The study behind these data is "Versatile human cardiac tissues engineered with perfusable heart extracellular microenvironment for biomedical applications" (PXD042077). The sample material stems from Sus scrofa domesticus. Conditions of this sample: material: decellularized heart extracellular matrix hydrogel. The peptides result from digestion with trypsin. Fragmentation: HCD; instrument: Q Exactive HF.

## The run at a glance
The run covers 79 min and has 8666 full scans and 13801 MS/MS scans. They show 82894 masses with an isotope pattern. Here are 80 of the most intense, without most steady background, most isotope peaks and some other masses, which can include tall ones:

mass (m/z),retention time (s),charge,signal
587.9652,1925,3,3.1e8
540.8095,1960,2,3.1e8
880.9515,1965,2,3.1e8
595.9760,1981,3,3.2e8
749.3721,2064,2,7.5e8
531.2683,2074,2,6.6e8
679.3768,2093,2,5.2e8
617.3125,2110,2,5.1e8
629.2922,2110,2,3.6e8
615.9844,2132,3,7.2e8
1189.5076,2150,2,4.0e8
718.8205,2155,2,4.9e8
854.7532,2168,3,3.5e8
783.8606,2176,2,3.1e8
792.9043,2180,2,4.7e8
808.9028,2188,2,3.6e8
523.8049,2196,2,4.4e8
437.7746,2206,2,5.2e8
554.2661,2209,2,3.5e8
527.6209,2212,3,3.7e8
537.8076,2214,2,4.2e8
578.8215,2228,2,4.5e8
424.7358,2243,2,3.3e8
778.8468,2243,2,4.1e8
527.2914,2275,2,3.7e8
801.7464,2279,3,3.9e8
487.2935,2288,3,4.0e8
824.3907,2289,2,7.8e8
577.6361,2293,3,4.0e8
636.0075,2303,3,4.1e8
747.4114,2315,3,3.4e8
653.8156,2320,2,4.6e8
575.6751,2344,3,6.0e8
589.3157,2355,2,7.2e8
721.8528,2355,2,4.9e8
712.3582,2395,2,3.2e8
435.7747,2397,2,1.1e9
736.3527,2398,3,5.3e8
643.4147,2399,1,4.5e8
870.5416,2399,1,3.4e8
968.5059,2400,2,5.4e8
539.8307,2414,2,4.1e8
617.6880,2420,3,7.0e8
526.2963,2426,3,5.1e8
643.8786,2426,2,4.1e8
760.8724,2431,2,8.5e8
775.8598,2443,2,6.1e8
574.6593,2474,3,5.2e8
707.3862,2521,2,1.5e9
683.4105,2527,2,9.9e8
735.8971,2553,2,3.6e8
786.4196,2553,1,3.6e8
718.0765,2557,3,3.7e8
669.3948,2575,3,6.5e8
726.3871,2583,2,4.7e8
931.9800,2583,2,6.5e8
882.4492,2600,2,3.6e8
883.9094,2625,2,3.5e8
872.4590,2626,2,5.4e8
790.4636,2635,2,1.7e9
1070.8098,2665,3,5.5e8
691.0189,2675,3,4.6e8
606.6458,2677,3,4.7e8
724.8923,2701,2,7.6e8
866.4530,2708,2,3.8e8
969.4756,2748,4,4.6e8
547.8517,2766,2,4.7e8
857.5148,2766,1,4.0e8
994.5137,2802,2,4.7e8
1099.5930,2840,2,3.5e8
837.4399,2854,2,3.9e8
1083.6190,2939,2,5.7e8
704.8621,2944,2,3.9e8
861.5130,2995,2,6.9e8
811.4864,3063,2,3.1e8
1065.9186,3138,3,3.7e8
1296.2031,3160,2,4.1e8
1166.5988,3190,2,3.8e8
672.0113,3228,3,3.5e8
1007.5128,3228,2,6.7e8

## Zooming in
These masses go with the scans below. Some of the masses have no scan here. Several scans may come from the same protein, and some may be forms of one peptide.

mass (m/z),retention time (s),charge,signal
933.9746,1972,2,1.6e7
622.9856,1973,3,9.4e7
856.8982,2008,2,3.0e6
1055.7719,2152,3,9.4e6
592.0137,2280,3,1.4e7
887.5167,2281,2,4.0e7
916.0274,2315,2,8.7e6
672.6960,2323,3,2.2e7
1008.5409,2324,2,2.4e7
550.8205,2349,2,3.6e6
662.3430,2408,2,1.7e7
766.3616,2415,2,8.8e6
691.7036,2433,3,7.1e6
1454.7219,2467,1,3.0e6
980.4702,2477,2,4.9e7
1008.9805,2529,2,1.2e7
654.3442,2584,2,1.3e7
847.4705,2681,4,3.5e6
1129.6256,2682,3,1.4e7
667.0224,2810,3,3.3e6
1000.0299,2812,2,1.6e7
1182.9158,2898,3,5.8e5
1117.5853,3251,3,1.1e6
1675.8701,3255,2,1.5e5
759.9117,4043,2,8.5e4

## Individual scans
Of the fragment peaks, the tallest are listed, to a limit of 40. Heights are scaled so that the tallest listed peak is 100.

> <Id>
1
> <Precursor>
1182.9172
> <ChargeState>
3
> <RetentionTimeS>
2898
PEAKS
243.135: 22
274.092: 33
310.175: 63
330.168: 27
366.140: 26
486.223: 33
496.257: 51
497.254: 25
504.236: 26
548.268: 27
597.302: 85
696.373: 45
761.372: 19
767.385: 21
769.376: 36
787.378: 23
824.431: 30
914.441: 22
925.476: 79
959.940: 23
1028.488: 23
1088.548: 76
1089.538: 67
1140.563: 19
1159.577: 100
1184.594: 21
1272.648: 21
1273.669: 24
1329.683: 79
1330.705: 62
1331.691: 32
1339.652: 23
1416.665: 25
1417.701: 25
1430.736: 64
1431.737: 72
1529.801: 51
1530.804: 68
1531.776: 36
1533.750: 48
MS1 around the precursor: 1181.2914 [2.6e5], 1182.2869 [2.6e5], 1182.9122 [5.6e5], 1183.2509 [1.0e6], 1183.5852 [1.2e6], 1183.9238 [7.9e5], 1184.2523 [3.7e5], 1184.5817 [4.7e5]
Explained peaks:
* 310.175 = y2 +YK
* 496.257 = y3 +W
* 597.302 = y4 +T
* 696.373 = y5 +V
* 824.431 = y6 +Q
* 925.476 = y7 +T
* 1088.548 = y8 +Y
* 1159.577 = y9 +A
* 1272.648 = y10 +L
* 1329.683 = y11 +G
* 1430.736 = y12 +T
* 1529.801 = y13 +V
* 243.135 = b2 +IE
* 330.168 = b3 +S
* 504.236 = b5 +SS
* 787.378 = b8 +PSV
* 1416.665 = b14
* 486.223 = b5-H2O
* 769.376 = b8-H2O
* 1431.737 = y12+i
* 1530.804 = y13+i
Assignment: IESSSPSVTEGQTLDLNC[+57.0215]VVTGLAYTQVTWYK
Posterior probability: 99%
Alternatives: nothing close
From: Basement membrane-specific heparan sulfate proteoglycan core protein (A0A481BCW8)

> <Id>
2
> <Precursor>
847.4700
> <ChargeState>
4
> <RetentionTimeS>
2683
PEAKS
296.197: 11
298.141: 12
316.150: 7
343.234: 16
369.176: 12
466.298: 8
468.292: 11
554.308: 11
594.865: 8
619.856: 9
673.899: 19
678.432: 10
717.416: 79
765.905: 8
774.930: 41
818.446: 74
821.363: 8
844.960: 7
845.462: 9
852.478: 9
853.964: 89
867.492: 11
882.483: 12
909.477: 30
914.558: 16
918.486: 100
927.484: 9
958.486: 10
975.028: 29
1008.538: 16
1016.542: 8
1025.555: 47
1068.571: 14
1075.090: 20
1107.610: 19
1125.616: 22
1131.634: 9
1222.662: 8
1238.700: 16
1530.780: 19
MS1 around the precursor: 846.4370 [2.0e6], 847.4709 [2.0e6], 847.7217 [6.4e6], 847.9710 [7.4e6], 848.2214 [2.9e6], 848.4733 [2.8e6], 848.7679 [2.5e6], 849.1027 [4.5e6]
Explained peaks:
* 468.292 = y4
* 678.432 = y6 +PI
* 466.298 = y8(2+) +PR
* 594.865 = y11(2+) +GSI
* 673.899 = y13(2+) +GT
* 717.416 = y14(2+) +S
* 774.930 = y15(2+) +D
* 818.446 = y16(2+) +S
* 853.964 = y17(2+) +A
* 918.486 = y18(2+) +E
* 975.028 = y19(2+) +I
* 1025.555 = y20(2+) +T
* 1075.090 = y21(2+) +V
* 1131.634 = y22(2+) +L
* 852.478 = b9
* 1125.616 = b12 +SSV
* 1238.700 = b13 +L
* 914.558 = y8-NH3
* 844.960 = y17-H2O(2+)
* 909.477 = y18-H2O(2+)
* 1016.542 = y20-H2O(2+)
* 1008.538 = b11-H2O
* 1107.610 = b12-H2O
* 845.462 = y17-H2O(2+)+i
Assignment: VVLGSGPLESSVLVTIEASDSGTGSIPRPIPPVR
Posterior probability: 90%
Alternatives: nothing close
From: Basement membrane-specific heparan sulfate proteoglycan core protein (A0A481BCW8)

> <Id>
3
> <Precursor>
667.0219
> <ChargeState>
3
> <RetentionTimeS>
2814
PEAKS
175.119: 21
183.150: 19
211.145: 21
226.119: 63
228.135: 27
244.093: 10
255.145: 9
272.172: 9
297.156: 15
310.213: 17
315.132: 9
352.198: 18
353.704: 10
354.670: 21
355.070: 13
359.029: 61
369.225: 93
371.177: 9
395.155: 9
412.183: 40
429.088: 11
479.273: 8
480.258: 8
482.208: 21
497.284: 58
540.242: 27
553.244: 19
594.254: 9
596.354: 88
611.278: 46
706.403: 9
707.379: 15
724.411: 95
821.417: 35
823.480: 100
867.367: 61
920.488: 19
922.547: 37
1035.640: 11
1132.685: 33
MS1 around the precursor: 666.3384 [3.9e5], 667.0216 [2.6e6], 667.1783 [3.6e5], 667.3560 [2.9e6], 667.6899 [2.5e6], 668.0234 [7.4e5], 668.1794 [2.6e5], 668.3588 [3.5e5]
Explained peaks:
* 175.119 = y1 +R
* 272.172 = y2 +P
* 369.225 = y3 +P
* 497.284 = y4 +Q
* 596.354 = y5 +V
* 724.411 = y6 +Q
* 823.480 = y7 +V
* 922.547 = y8 +V
* 1035.640 = y9 +L
* 1132.685 = y10 +P
* 371.177 = b3 +C[+57.0215]LP
* 482.208 = b4 +Q[-17.0265]
* 553.244 = b5 +A
* 867.367 = b8 +DQA
* 255.145 = y2-NH3
* 352.198 = y3-NH3
* 479.273 = y4-H2O
* 480.258 = y4-NH3
* 707.379 = y6-NH3
* 183.150 = int(LP-CO)
* 211.145 = int(LP)
* 226.119 = int(QP)
* 228.135 = int(VQ)
* 244.093 = int(DQ)
* 297.156 = int(QAP)
* 310.213 = int(PLV)
* 315.132 = int(ADQ)
* 395.155 = int(PQ[-17.0265]AD)
* 412.183 = int(DQAP)
* 594.254 = int(PQ[-17.0265]ADQA)
Assignment: C[+57.0215]LPQ[-17.0265]ADQAPLVVQVQPPR
Posterior probability: 65%
Alternatives: C[+57.0215]LPQADQ[-17.0265]APLVVQVQPPR, probability 10%
From: Basement membrane-specific heparan sulfate proteoglycan core protein (A0A481BCW8), if the peptide is right

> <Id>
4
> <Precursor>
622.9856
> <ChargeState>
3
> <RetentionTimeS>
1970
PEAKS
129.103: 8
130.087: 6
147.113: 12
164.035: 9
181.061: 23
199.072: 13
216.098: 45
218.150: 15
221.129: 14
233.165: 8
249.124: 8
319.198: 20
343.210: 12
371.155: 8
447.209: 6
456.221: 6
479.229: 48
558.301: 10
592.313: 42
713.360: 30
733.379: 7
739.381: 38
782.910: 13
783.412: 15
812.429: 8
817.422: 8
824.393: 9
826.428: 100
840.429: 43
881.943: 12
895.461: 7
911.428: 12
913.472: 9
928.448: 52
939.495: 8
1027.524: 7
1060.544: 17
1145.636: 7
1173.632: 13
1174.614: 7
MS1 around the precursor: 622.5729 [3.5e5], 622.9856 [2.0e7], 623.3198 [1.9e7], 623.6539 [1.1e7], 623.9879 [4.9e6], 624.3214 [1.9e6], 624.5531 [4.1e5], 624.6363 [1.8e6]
Explained peaks:
* 147.113 = y1 +K
* 218.150 = y2 +A
* 319.198 = y3 +T
* 479.229 = y4 +C[+57.0215]
* 592.313 = y5 +I
* 739.381 = y6 +F
* 840.429 = y7 +T
* 939.495 = y8 +V
* 733.379 = y13(2+)
* 782.910 = y14(2+) +V
* 826.428 = y15(2+) +S
* 216.098 = b2 +SQ
* 558.301 = b5 +SVR
* 928.448 = b9
* 1027.524 = b10 +V
* 129.103 = y1-H2O
* 130.087 = y1-NH3
* 817.422 = y15-H2O(2+)
* 881.943 = y16-NH3(2+)
* 199.072 = b2-NH3
* 911.428 = b9-NH3
* 221.129 = int(TF-CO)
* 249.124 = int(TF)
* 343.210 = int(SVR)
* 371.155 = int(PGTD)
* 783.412 = y14(2+)+i
Assignment: SQSVRPGTDVTFIC[+57.0215]TAK
Posterior probability: 99%
Alternatives: nothing close
From: Basement membrane-specific heparan sulfate proteoglycan core protein (A0A481BCW8)

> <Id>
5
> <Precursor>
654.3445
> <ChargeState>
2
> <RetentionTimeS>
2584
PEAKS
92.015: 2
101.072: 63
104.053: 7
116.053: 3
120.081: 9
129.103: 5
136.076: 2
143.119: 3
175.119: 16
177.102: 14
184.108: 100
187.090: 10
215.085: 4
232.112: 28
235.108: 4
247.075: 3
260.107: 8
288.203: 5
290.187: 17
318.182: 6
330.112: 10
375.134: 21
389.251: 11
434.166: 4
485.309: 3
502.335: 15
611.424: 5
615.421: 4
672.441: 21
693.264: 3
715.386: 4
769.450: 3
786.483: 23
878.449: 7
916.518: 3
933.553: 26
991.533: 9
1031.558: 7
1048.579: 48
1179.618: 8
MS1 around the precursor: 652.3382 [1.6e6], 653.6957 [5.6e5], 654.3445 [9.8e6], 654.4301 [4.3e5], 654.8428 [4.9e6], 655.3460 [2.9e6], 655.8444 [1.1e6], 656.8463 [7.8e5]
Explained peaks:
* 175.119 = y1 +R
* 288.203 = y2 +I
* 389.251 = y3 +T
* 502.335 = y4 +L
* 615.421 = y5 +I
* 672.441 = y6 +G
* 786.483 = y7 +N
* 933.553 = y8 +F
* 1048.579 = y9 +D
* 1179.618 = y10 +M
* 260.107 = b2 +[+57.0215]-AM
* 375.134 = b3 +D
* 693.264 = b6 +FNG
* 485.309 = y4-NH3
* 769.450 = y7-NH3
* 916.518 = y8-NH3
* 1031.558 = y9-NH3
* 101.072 = a1
* 232.112 = a2
* 247.075 = int(MD)
* 434.166 = int(DFNG)
* 104.053 = M immonium
* 120.081 = F immonium
Assignment: [+57.0215]-AMDFNGILTIR
Posterior probability: 85%
Alternatives: nothing close
From: Basement membrane-specific heparan sulfate proteoglycan core protein (A0A481BCW8)

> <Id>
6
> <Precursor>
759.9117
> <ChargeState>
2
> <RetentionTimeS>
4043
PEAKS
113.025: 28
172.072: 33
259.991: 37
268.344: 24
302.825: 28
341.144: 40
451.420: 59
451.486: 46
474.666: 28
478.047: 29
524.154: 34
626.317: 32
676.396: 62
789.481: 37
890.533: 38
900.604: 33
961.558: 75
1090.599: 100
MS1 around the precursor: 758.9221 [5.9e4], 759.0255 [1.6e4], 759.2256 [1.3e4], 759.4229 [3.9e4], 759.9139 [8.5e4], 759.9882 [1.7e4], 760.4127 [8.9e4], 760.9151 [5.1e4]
Explained peaks:
* 676.396 = y6
* 789.481 = y7 +I
* 890.533 = y8 +T
* 961.558 = y9 +A
* 1090.599 = y10 +E
* 172.072 = int(NG)
Assignment: ASNGVEATITVTVTR
Posterior probability: 90%
Alternatives: nothing close
From: Basement membrane-specific heparan sulfate proteoglycan core protein (A0A481BCW8)

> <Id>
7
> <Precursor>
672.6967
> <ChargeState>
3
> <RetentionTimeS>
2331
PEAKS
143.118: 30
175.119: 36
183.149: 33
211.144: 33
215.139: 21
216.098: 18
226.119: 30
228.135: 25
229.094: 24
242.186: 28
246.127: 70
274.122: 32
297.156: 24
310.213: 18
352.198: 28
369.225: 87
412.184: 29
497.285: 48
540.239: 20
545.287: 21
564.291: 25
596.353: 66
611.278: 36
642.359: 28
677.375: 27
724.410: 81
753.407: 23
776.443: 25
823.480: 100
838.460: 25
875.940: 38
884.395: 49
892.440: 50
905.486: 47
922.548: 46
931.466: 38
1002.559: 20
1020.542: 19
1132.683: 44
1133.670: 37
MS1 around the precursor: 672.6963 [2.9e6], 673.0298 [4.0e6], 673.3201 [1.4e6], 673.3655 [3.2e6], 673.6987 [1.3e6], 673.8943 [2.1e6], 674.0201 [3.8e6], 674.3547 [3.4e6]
Explained peaks:
* 175.119 = y1 +R
* 369.225 = y3 +PP
* 497.285 = y4 +Q
* 596.353 = y5 +V
* 724.410 = y6 +Q
* 823.480 = y7 +V
* 922.548 = y8 +V
* 1132.683 = y10 +PL
* 274.122 = b2 +C[+57.0215]L
* 884.395 = b8
* 352.198 = y3-NH3
* 246.127 = a2
* 183.149 = int(LP-CO)
* 211.144 = int(LP)
* 226.119 = int(PQ)
* 228.135 = int(VQ)
* 297.156 = int(PQA)
* 310.213 = int(PLV)
* 412.184 = int(PQAD)
* 540.239 = int(PQADQ)
* 611.278 = int(PQADQA)
Assignment: C[+57.0215]LPQADQAPLVVQVQPPR
Posterior probability: 99%
Alternatives: nothing close
From: Basement membrane-specific heparan sulfate proteoglycan core protein (A0A481BCW8)

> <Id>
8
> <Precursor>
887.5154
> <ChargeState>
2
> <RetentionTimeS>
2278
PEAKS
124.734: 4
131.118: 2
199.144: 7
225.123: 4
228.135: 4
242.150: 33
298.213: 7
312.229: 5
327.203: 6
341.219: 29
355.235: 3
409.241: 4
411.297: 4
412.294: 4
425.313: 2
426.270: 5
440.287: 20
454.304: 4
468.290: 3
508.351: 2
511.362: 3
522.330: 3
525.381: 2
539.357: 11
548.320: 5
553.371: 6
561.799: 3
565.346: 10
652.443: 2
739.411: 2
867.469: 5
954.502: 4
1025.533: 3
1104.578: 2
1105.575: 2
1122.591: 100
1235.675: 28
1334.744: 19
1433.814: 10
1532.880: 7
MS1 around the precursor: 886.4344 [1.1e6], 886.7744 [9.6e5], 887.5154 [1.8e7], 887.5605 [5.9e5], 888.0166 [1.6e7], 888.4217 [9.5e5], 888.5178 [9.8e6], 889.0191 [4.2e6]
Explained peaks:
* 468.290 = y4
* 565.346 = y5 +P
* 739.411 = y7 +SS
* 867.469 = y9 +GA
* 954.502 = y10 +S
* 1025.533 = y11 +A
* 1122.591 = y12 +P
* 561.799 = y12(2+)
* 1235.675 = y13 +L
* 1334.744 = y14 +V
* 1433.814 = y15 +V
* 1532.880 = y16 +V
* 242.150 = b2 +IQ
* 341.219 = b3 +V
* 440.287 = b4 +V
* 539.357 = b5 +V
* 652.443 = b6 +L
* 548.320 = y5-NH3
* 1104.578 = y12-H2O
* 1105.575 = y12-NH3
* 225.123 = b2-NH3
* 522.330 = b5-NH3
* 412.294 = a4
* 511.362 = a5
* 199.144 = int(VV)
* 228.135 = int(QV)
* 298.213 = int(VVV)
* 312.229 = int(VVL)
* 327.203 = int(QVV)
* 411.297 = int(VVVL)
* 426.270 = int(QVVV)
Assignment: IQVVVLPASGASSPPPVR
Posterior probability: 99%
Alternatives: nothing close
From: Basement membrane-specific heparan sulfate proteoglycan core protein (A0A481BCW8)

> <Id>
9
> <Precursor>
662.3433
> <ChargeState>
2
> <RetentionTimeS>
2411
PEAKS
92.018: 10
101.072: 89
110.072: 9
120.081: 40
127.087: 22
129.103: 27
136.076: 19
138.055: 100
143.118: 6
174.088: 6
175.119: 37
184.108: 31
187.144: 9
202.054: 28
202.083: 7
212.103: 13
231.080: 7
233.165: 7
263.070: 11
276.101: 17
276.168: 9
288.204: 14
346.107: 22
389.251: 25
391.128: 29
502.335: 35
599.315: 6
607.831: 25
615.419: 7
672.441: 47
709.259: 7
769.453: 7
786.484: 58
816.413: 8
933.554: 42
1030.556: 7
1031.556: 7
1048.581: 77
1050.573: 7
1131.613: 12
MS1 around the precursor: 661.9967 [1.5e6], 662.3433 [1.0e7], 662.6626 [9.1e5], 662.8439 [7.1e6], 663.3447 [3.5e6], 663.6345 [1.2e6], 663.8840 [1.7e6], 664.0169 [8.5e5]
Relative to scan 5, the neutral mass is about 16.00 Da heavier. Shared peaks include scan 5's y2, y3, y4, y5, y6, y7, y8 and y9. Moved by the same mass: that scan's b2 to 276.101, b3 to 391.128, b6 to 709.259.
Explained peaks:
* 175.119 = y1 +R
* 288.204 = y2 +I
* 389.251 = y3 +T
* 502.335 = y4 +L
* 615.419 = y5 +I
* 672.441 = y6 +G
* 786.484 = y7 +N
* 933.554 = y8 +F
* 1048.581 = y9 +D
* 276.101 = b2 +[+57.0215]-AM[+15.9949]
* 391.128 = b3 +D
* 709.259 = b6 +FNG
* 769.453 = y7-NH3
* 1031.556 = y9-NH3
* 1131.613 = y10-CH4SO
* 212.103 = b2-CH4SO
* 101.072 = a1
* 263.070 = int(M[+15.9949]D)
* 120.081 = F immonium
Assignment: [+57.0215]-AM[+15.9949]DFNGILTIR
Posterior probability: 90%
Alternatives: nothing close
From: Basement membrane-specific heparan sulfate proteoglycan core protein (A0A481BCW8)

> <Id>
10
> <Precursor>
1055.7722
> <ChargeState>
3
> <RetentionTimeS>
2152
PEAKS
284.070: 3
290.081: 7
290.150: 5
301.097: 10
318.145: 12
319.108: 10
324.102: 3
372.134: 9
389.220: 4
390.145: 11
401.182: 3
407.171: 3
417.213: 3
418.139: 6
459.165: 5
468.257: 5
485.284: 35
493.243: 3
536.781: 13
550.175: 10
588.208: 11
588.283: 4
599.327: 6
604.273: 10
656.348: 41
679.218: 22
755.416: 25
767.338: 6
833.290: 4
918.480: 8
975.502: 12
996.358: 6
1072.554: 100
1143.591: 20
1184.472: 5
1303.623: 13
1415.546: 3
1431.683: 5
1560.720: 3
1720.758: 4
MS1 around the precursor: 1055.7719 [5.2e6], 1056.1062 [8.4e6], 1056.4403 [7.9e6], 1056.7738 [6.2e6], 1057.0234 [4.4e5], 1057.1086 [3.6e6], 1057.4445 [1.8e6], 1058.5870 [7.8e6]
Explained peaks:
* 485.284 = y4
* 599.327 = y5 +N
* 656.348 = y6 +G
* 755.416 = y7 +V
* 918.480 = y8 +Y
* 975.502 = y9 +G
* 1072.554 = y10 +P
* 536.781 = y10(2+)
* 1143.591 = y11 +A
* 1303.623 = y12 +C[+57.0215]
* 1431.683 = y13 +Q
* 1560.720 = y14 +E
* 1720.758 = y15 +C[+57.0215]
* 319.108 = b2 +[+57.0215]-C[+57.0215]T
* 390.145 = b3 +A
* 550.175 = b4 +C[+57.0215]
* 679.218 = b5 +E
* 833.290 = b7 +PG
* 996.358 = b8 +Y
* 468.257 = y4-NH3
* 301.097 = b2-H2O
* 372.134 = b3-H2O
* 290.081 = int(C[+57.0215]E)
* 318.145 = int(PGY)
* 324.102 = int(YC[+57.0215])
* 417.213 = int(PGYV)
* 418.139 = int(C[+57.0215]EQ)
* 588.283 = int(PGYVGN)
* 604.273 = int(PGYTGQ)
Assignment: [+57.0215]-C[+57.0215]TAC[+57.0215]EPGYTGQYC[+57.0215]EQC[+57.0215]APGYVGNPNVR
Posterior probability: 75%
Alternatives: nothing close
From: Basement membrane-specific heparan sulfate proteoglycan core protein (A0A481BCW8), if the peptide is right

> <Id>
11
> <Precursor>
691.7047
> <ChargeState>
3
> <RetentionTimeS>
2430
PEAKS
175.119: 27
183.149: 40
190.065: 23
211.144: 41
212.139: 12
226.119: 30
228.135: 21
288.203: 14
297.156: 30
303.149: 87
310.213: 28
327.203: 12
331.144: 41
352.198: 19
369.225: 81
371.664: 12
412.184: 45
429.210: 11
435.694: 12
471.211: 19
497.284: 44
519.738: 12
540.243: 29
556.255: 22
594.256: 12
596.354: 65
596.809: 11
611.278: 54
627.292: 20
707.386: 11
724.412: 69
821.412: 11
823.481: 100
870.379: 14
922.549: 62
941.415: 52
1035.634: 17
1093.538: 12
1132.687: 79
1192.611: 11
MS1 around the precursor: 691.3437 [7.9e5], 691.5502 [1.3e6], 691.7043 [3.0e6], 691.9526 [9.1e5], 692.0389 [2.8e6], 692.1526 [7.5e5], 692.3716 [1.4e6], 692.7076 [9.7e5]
Relative to scan 7, the neutral mass is about 57.02 Da heavier. Recurring here: that scan's y1, y3, y4, y5, y6, y7, y8 and y10. Moved by the same mass: scan 7's b2 to 331.144, b8 to 941.415.
Explained peaks:
* 175.119 = y1 +R
* 369.225 = y3 +PP
* 497.284 = y4 +Q
* 596.354 = y5 +V
* 724.412 = y6 +Q
* 823.481 = y7 +V
* 922.549 = y8 +V
* 1035.634 = y9 +L
* 1132.687 = y10 +P
* 331.144 = b2 +[+57.0215]-C[+57.0215]L
* 556.255 = b4 +PQ
* 627.292 = b5 +A
* 870.379 = b7 +DQ
* 941.415 = b8 +A
* 352.198 = y3-NH3
* 707.386 = y6-NH3
* 190.065 = a1
* 303.149 = a2
* 183.149 = int(LP-CO)
* 211.144 = int(LP)
* 226.119 = int(PQ)
* 228.135 = int(VQ)
* 297.156 = int(PQA)
* 310.213 = int(PLV)
* 327.203 = int(VVQ)
* 412.184 = int(PQAD)
* 540.243 = int(PQADQ)
* 611.278 = int(PQADQA)
Assignment: [+57.0215]-C[+57.0215]LPQADQAPLVVQVQPPR
Posterior probability: 60%
Alternatives: nothing close
From: Basement membrane-specific heparan sulfate proteoglycan core protein (A0A481BCW8), if the peptide is right

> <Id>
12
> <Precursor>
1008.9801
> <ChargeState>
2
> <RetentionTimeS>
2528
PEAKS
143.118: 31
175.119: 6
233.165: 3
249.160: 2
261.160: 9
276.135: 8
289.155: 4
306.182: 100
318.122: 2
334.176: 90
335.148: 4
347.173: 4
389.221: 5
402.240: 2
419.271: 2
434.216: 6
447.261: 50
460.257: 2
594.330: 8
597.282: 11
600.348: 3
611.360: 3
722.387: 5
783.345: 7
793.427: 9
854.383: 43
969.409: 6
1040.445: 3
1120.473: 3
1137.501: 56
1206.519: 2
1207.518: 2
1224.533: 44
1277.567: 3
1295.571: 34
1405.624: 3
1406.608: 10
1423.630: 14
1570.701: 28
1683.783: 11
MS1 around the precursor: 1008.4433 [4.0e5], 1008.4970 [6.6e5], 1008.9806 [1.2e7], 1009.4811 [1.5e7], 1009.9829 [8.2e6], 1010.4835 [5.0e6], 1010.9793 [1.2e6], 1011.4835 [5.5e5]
Explained peaks:
* 175.119 = y1 +R
* 335.148 = y2 +C[+57.0215]
* 434.216 = y3 +V
* 597.282 = y4 +Y
* 783.345 = y6 +GE
* 854.383 = y7 +A
* 969.409 = y8 +D
* 1040.445 = y9 +A
* 1137.501 = y10 +P
* 1224.533 = y11 +S
* 1295.571 = y12 +A
* 1423.630 = y13 +Q
* 1570.701 = y14 +F
* 1683.783 = y15 +I
* 334.176 = b2 +[+57.0215]-LY
* 447.261 = b3 +I
* 594.330 = b4 +F
* 722.387 = b5 +Q
* 793.427 = b6 +A
* 318.122 = y2-NH3
* 1120.473 = y10-NH3
* 1206.519 = y11-H2O
* 1277.567 = y12-H2O
* 1405.624 = y13-H2O
* 1406.608 = y13-NH3
* 143.118 = a1
* 306.182 = a2
* 233.165 = int(IF-CO)
* 261.160 = int(IF)
* 276.135 = int(FQ)
* 347.173 = int(FQA)
* 389.221 = int(IFQ)
* 460.257 = int(IFQA)
* 1207.518 = y11-H2O+i
Assignment: [+57.0215]-LYIFQASPADAGEYVC[+57.0215]R
Posterior probability: 70%
Alternatives: nothing close
From: Basement membrane-specific heparan sulfate proteoglycan core protein (A0A481BCW8), if the peptide is right

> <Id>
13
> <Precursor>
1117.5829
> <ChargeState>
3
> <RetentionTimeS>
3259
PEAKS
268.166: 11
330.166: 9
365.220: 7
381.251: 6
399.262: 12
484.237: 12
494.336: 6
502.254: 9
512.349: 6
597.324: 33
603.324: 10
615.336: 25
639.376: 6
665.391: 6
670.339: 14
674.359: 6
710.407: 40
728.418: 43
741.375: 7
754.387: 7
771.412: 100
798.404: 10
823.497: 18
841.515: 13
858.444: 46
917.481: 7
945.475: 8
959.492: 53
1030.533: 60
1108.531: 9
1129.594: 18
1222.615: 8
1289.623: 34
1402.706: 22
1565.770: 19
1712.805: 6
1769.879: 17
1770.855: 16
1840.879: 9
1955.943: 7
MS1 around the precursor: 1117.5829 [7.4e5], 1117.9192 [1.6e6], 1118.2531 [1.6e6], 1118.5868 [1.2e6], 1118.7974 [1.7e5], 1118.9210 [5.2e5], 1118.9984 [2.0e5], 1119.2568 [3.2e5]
Explained peaks:
* 603.324 = y6
* 674.359 = y7 +A
* 771.412 = y8 +P
* 858.444 = y9 +S
* 959.492 = y10 +T
* 1030.533 = y11 +A
* 1129.594 = y12 +V
* 1289.623 = y13 +C[+57.0215]
* 1402.706 = y14 +L
* 1565.770 = y15 +Y
* 1769.879 = y17 +GF
* 1840.879 = y18 +A
* 1955.943 = y19 +D
* 330.166 = b3 +TDI
* 502.254 = b5 +AT
* 615.336 = b6 +L
* 728.418 = b7 +L
* 841.515 = b8 +I
* 754.387 = y8-NH3
* 484.237 = b5-H2O
* 597.324 = b6-H2O
* 710.407 = b7-H2O
* 823.497 = b8-H2O
* 399.262 = int(IATL)
Assignment: TDIATLLIPAITTADAGFYLC[+57.0215]VATSPAGTAQAR
Posterior probability: 99%
Alternatives: nothing close
From: Basement membrane-specific heparan sulfate proteoglycan core protein (A0A481BCW8)

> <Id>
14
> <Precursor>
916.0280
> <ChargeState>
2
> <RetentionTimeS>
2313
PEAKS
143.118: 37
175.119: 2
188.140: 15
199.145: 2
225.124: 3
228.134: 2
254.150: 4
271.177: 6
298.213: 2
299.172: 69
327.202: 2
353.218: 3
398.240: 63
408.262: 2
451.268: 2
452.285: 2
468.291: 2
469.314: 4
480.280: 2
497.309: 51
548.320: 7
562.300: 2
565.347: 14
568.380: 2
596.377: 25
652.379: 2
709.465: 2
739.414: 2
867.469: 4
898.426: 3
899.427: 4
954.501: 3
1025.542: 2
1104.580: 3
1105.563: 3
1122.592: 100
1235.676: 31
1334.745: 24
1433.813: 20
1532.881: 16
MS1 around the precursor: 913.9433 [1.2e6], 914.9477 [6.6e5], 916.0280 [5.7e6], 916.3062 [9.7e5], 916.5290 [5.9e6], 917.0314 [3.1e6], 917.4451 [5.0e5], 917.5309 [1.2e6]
Against scan 8, the neutral mass is about 57.03 Da heavier. Recurring here: that scan's y9, y10, y11, y12, y13, y14, y15 and y16. Moved by the same mass: scan 8's b2 to 299.172, b3 to 398.240, b4 to 497.309, b5 to 596.377, b6 to 709.465.
Explained peaks:
* 175.119 = y1 +R
* 468.291 = y4 +PPV
* 565.347 = y5 +P
* 652.379 = y6 +S
* 739.414 = y7 +S
* 867.469 = y9 +GA
* 954.501 = y10 +S
* 1025.542 = y11 +A
* 1122.592 = y12 +P
* 1235.676 = y13 +L
* 1334.745 = y14 +V
* 1433.813 = y15 +V
* 1532.881 = y16 +V
* 299.172 = b2 +[+57.0215]-IQ
* 398.240 = b3 +V
* 497.309 = b4 +V
* 596.377 = b5 +V
* 709.465 = b6 +L
* 451.268 = y4-NH3
* 548.320 = y5-NH3
* 1104.580 = y12-H2O
* 1105.563 = y12-NH3
* 480.280 = b4-NH3
* 143.118 = a1
* 271.177 = a2
* 469.314 = a4
* 568.380 = a5
* 199.145 = int(VV)
* 228.134 = int(QV)
* 298.213 = int(VVV)
* 327.202 = int(QVV)
Assignment: [+57.0215]-IQVVVLPASGASSPPPVR
Posterior probability: 70%
Alternatives: nothing close
From: Basement membrane-specific heparan sulfate proteoglycan core protein (A0A481BCW8), if the peptide is right

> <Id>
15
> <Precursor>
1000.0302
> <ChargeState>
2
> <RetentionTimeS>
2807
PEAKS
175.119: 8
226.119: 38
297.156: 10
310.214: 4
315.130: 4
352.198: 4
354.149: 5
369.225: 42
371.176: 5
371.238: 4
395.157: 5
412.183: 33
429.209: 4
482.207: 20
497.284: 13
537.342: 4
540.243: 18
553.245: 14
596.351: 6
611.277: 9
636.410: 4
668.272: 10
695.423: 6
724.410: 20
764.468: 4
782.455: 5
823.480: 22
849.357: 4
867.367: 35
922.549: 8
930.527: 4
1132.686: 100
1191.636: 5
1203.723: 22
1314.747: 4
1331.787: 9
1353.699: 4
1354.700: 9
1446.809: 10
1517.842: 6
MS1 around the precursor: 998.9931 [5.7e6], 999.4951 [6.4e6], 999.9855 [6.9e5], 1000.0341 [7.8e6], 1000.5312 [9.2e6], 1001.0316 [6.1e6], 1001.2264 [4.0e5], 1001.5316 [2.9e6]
Compared with scan 7, this peptide measures about 17.02 Da lighter. Recurring here: that scan's y1, y3, y4, y5, y6, y7, y8 and y10. Moved by the same mass: scan 7's b8 to 867.367.
Explained peaks:
* 175.119 = y1 +R
* 369.225 = y3 +PP
* 497.284 = y4 +Q
* 596.351 = y5 +V
* 724.410 = y6 +Q
* 823.480 = y7 +V
* 922.549 = y8 +V
* 1132.686 = y10 +PL
* 1203.723 = y11 +A
* 1331.787 = y12 +Q
* 1446.809 = y13 +D
* 1517.842 = y14 +A
* 354.149 = b3 +C[+39.9949]LP
* 482.207 = b4 +Q
* 553.245 = b5 +A
* 668.272 = b6 +D
* 867.367 = b8 +QA
* 352.198 = y3-NH3
* 1314.747 = y12-NH3
* 849.357 = b8-H2O
* 226.119 = int(PQ)
* 297.156 = int(PQA)
* 310.214 = int(PLV)
* 315.130 = int(QAD)
* 412.183 = int(PQAD)
* 537.342 = int(PLVVQ)
* 540.243 = int(PQADQ)
* 611.277 = int(PQADQA)
* 636.410 = int(PLVVQV)
Assignment: C[+39.9949]LPQADQAPLVVQVQPPR
Posterior probability: 70%
Alternatives: nothing close
From: Basement membrane-specific heparan sulfate proteoglycan core protein (A0A481BCW8), if the peptide is right

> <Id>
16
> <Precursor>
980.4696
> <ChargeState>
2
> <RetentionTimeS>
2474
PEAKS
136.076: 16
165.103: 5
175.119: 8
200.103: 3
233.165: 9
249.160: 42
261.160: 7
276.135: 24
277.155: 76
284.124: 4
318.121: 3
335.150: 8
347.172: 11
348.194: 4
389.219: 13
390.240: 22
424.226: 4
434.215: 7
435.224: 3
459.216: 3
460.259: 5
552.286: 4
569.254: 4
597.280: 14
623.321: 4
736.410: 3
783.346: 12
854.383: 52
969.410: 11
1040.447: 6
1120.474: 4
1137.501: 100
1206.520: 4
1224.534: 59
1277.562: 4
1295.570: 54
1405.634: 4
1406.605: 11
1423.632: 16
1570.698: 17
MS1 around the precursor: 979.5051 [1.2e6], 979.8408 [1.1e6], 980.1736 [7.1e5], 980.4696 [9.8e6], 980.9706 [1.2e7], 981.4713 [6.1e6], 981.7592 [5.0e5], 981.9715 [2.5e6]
Explained peaks:
* 175.119 = y1 +R
* 335.150 = y2 +C[+57.0215]
* 434.215 = y3 +V
* 597.280 = y4 +Y
* 783.346 = y6 +GE
* 854.383 = y7 +A
* 969.410 = y8 +D
* 1040.447 = y9 +A
* 1137.501 = y10 +P
* 569.254 = y10(2+)
* 1224.534 = y11 +S
* 1295.570 = y12 +A
* 1423.632 = y13 +Q
* 1570.698 = y14 +F
* 277.155 = b2 +LY
* 390.240 = b3 +I
* 736.410 = b6 +FQA
* 318.121 = y2-NH3
* 1120.474 = y10-NH3
* 1206.520 = y11-H2O
* 1277.562 = y12-H2O
* 1406.605 = y13-NH3
* 249.160 = a2
* 200.103 = int(QA)
* 233.165 = int(IF-CO)
* 261.160 = int(IF)
* 276.135 = int(FQ)
* 284.124 = int(PAD)
* 347.172 = int(FQA)
* 389.219 = int(IFQ)
* 424.226 = int(YIF)
* 460.259 = int(IFQA)
* 552.286 = int(YIFQ)
* 136.076 = Y immonium
Assignment: LYIFQASPADAGEYVC[+57.0215]R
Posterior probability: 99%
Alternatives: nothing close
From: Basement membrane-specific heparan sulfate proteoglycan core protein (A0A481BCW8)

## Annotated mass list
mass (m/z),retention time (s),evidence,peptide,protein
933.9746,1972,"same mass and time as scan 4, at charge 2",SQSVRPGTDVTFIC[+57.0215]TAK,Basement membrane-specific heparan sulfate proteoglycan core protein (A0A481BCW8)
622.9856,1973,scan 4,SQSVRPGTDVTFIC[+57.0215]TAK,Basement membrane-specific heparan sulfate proteoglycan core protein (A0A481BCW8)
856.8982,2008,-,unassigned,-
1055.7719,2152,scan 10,[+57.0215]-C[+57.0215]TAC[+57.0215]EPGYTGQYC[+57.0215]EQC[+57.0215]APGYVGNPNVR (uncertain),"Basement membrane-specific heparan sulfate proteoglycan core protein (A0A481BCW8), if the peptide is right"
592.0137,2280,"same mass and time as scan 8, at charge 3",IQVVVLPASGASSPPPVR,Basement membrane-specific heparan sulfate proteoglycan core protein (A0A481BCW8)
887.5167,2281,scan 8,IQVVVLPASGASSPPPVR,Basement membrane-specific heparan sulfate proteoglycan core protein (A0A481BCW8)
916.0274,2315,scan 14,[+57.0215]-IQVVVLPASGASSPPPVR (uncertain),"Basement membrane-specific heparan sulfate proteoglycan core protein (A0A481BCW8), if the peptide is right"
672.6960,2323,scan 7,C[+57.0215]LPQADQAPLVVQVQPPR,Basement membrane-specific heparan sulfate proteoglycan core protein (A0A481BCW8)
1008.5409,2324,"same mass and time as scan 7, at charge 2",C[+57.0215]LPQADQAPLVVQVQPPR,Basement membrane-specific heparan sulfate proteoglycan core protein (A0A481BCW8)
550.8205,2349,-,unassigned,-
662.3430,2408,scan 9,[+57.0215]-AM[+15.9949]DFNGILTIR,Basement membrane-specific heparan sulfate proteoglycan core protein (A0A481BCW8)
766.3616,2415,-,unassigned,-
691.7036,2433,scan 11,[+57.0215]-C[+57.0215]LPQADQAPLVVQVQPPR (uncertain),"Basement membrane-specific heparan sulfate proteoglycan core protein (A0A481BCW8), if the peptide is right"
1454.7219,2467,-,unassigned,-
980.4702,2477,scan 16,LYIFQASPADAGEYVC[+57.0215]R,Basement membrane-specific heparan sulfate proteoglycan core protein (A0A481BCW8)
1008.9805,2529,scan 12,[+57.0215]-LYIFQASPADAGEYVC[+57.0215]R (uncertain),"Basement membrane-specific heparan sulfate proteoglycan core protein (A0A481BCW8), if the peptide is right"
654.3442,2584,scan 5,[+57.0215]-AMDFNGILTIR,Basement membrane-specific heparan sulfate proteoglycan core protein (A0A481BCW8)
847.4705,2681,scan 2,VVLGSGPLESSVLVTIEASDSGTGSIPRPIPPVR,Basement membrane-specific heparan sulfate proteoglycan core protein (A0A481BCW8)
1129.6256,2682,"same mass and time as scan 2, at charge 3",VVLGSGPLESSVLVTIEASDSGTGSIPRPIPPVR,Basement membrane-specific heparan sulfate proteoglycan core protein (A0A481BCW8)
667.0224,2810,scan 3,C[+57.0215]LPQ[-17.0265]ADQAPLVVQVQPPR (uncertain),"Basement membrane-specific heparan sulfate proteoglycan core protein (A0A481BCW8), if the peptide is right"
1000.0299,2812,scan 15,C[+39.9949]LPQADQAPLVVQVQPPR (uncertain),"Basement membrane-specific heparan sulfate proteoglycan core protein (A0A481BCW8), if the peptide is right"
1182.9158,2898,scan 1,IESSSPSVTEGQTLDLNC[+57.0215]VVTGLAYTQVTWYK,Basement membrane-specific heparan sulfate proteoglycan core protein (A0A481BCW8)
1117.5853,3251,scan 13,TDIATLLIPAITTADAGFYLC[+57.0215]VATSPAGTAQAR,Basement membrane-specific heparan sulfate proteoglycan core protein (A0A481BCW8)
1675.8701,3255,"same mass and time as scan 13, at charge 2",TDIATLLIPAITTADAGFYLC[+57.0215]VATSPAGTAQAR,Basement membrane-specific heparan sulfate proteoglycan core protein (A0A481BCW8)
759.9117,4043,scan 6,ASNGVEATITVTVTR,Basement membrane-specific heparan sulfate proteoglycan core protein (A0A481BCW8)

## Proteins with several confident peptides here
- Scans 1, 2, 4, 5, 6, 7, 8, 9, 13 and 16: 9 peptides of Basement membrane-specific heparan sulfate proteoglycan core protein (A0A481BCW8). These scans cover residues 1672-1689, 1784-1800, 1822-1832, 2009-2091, 2229-2262 and 2310-2341 of its 4403 residues. Scans 3, 10, 11, 12, 14 and 15 may belong here too.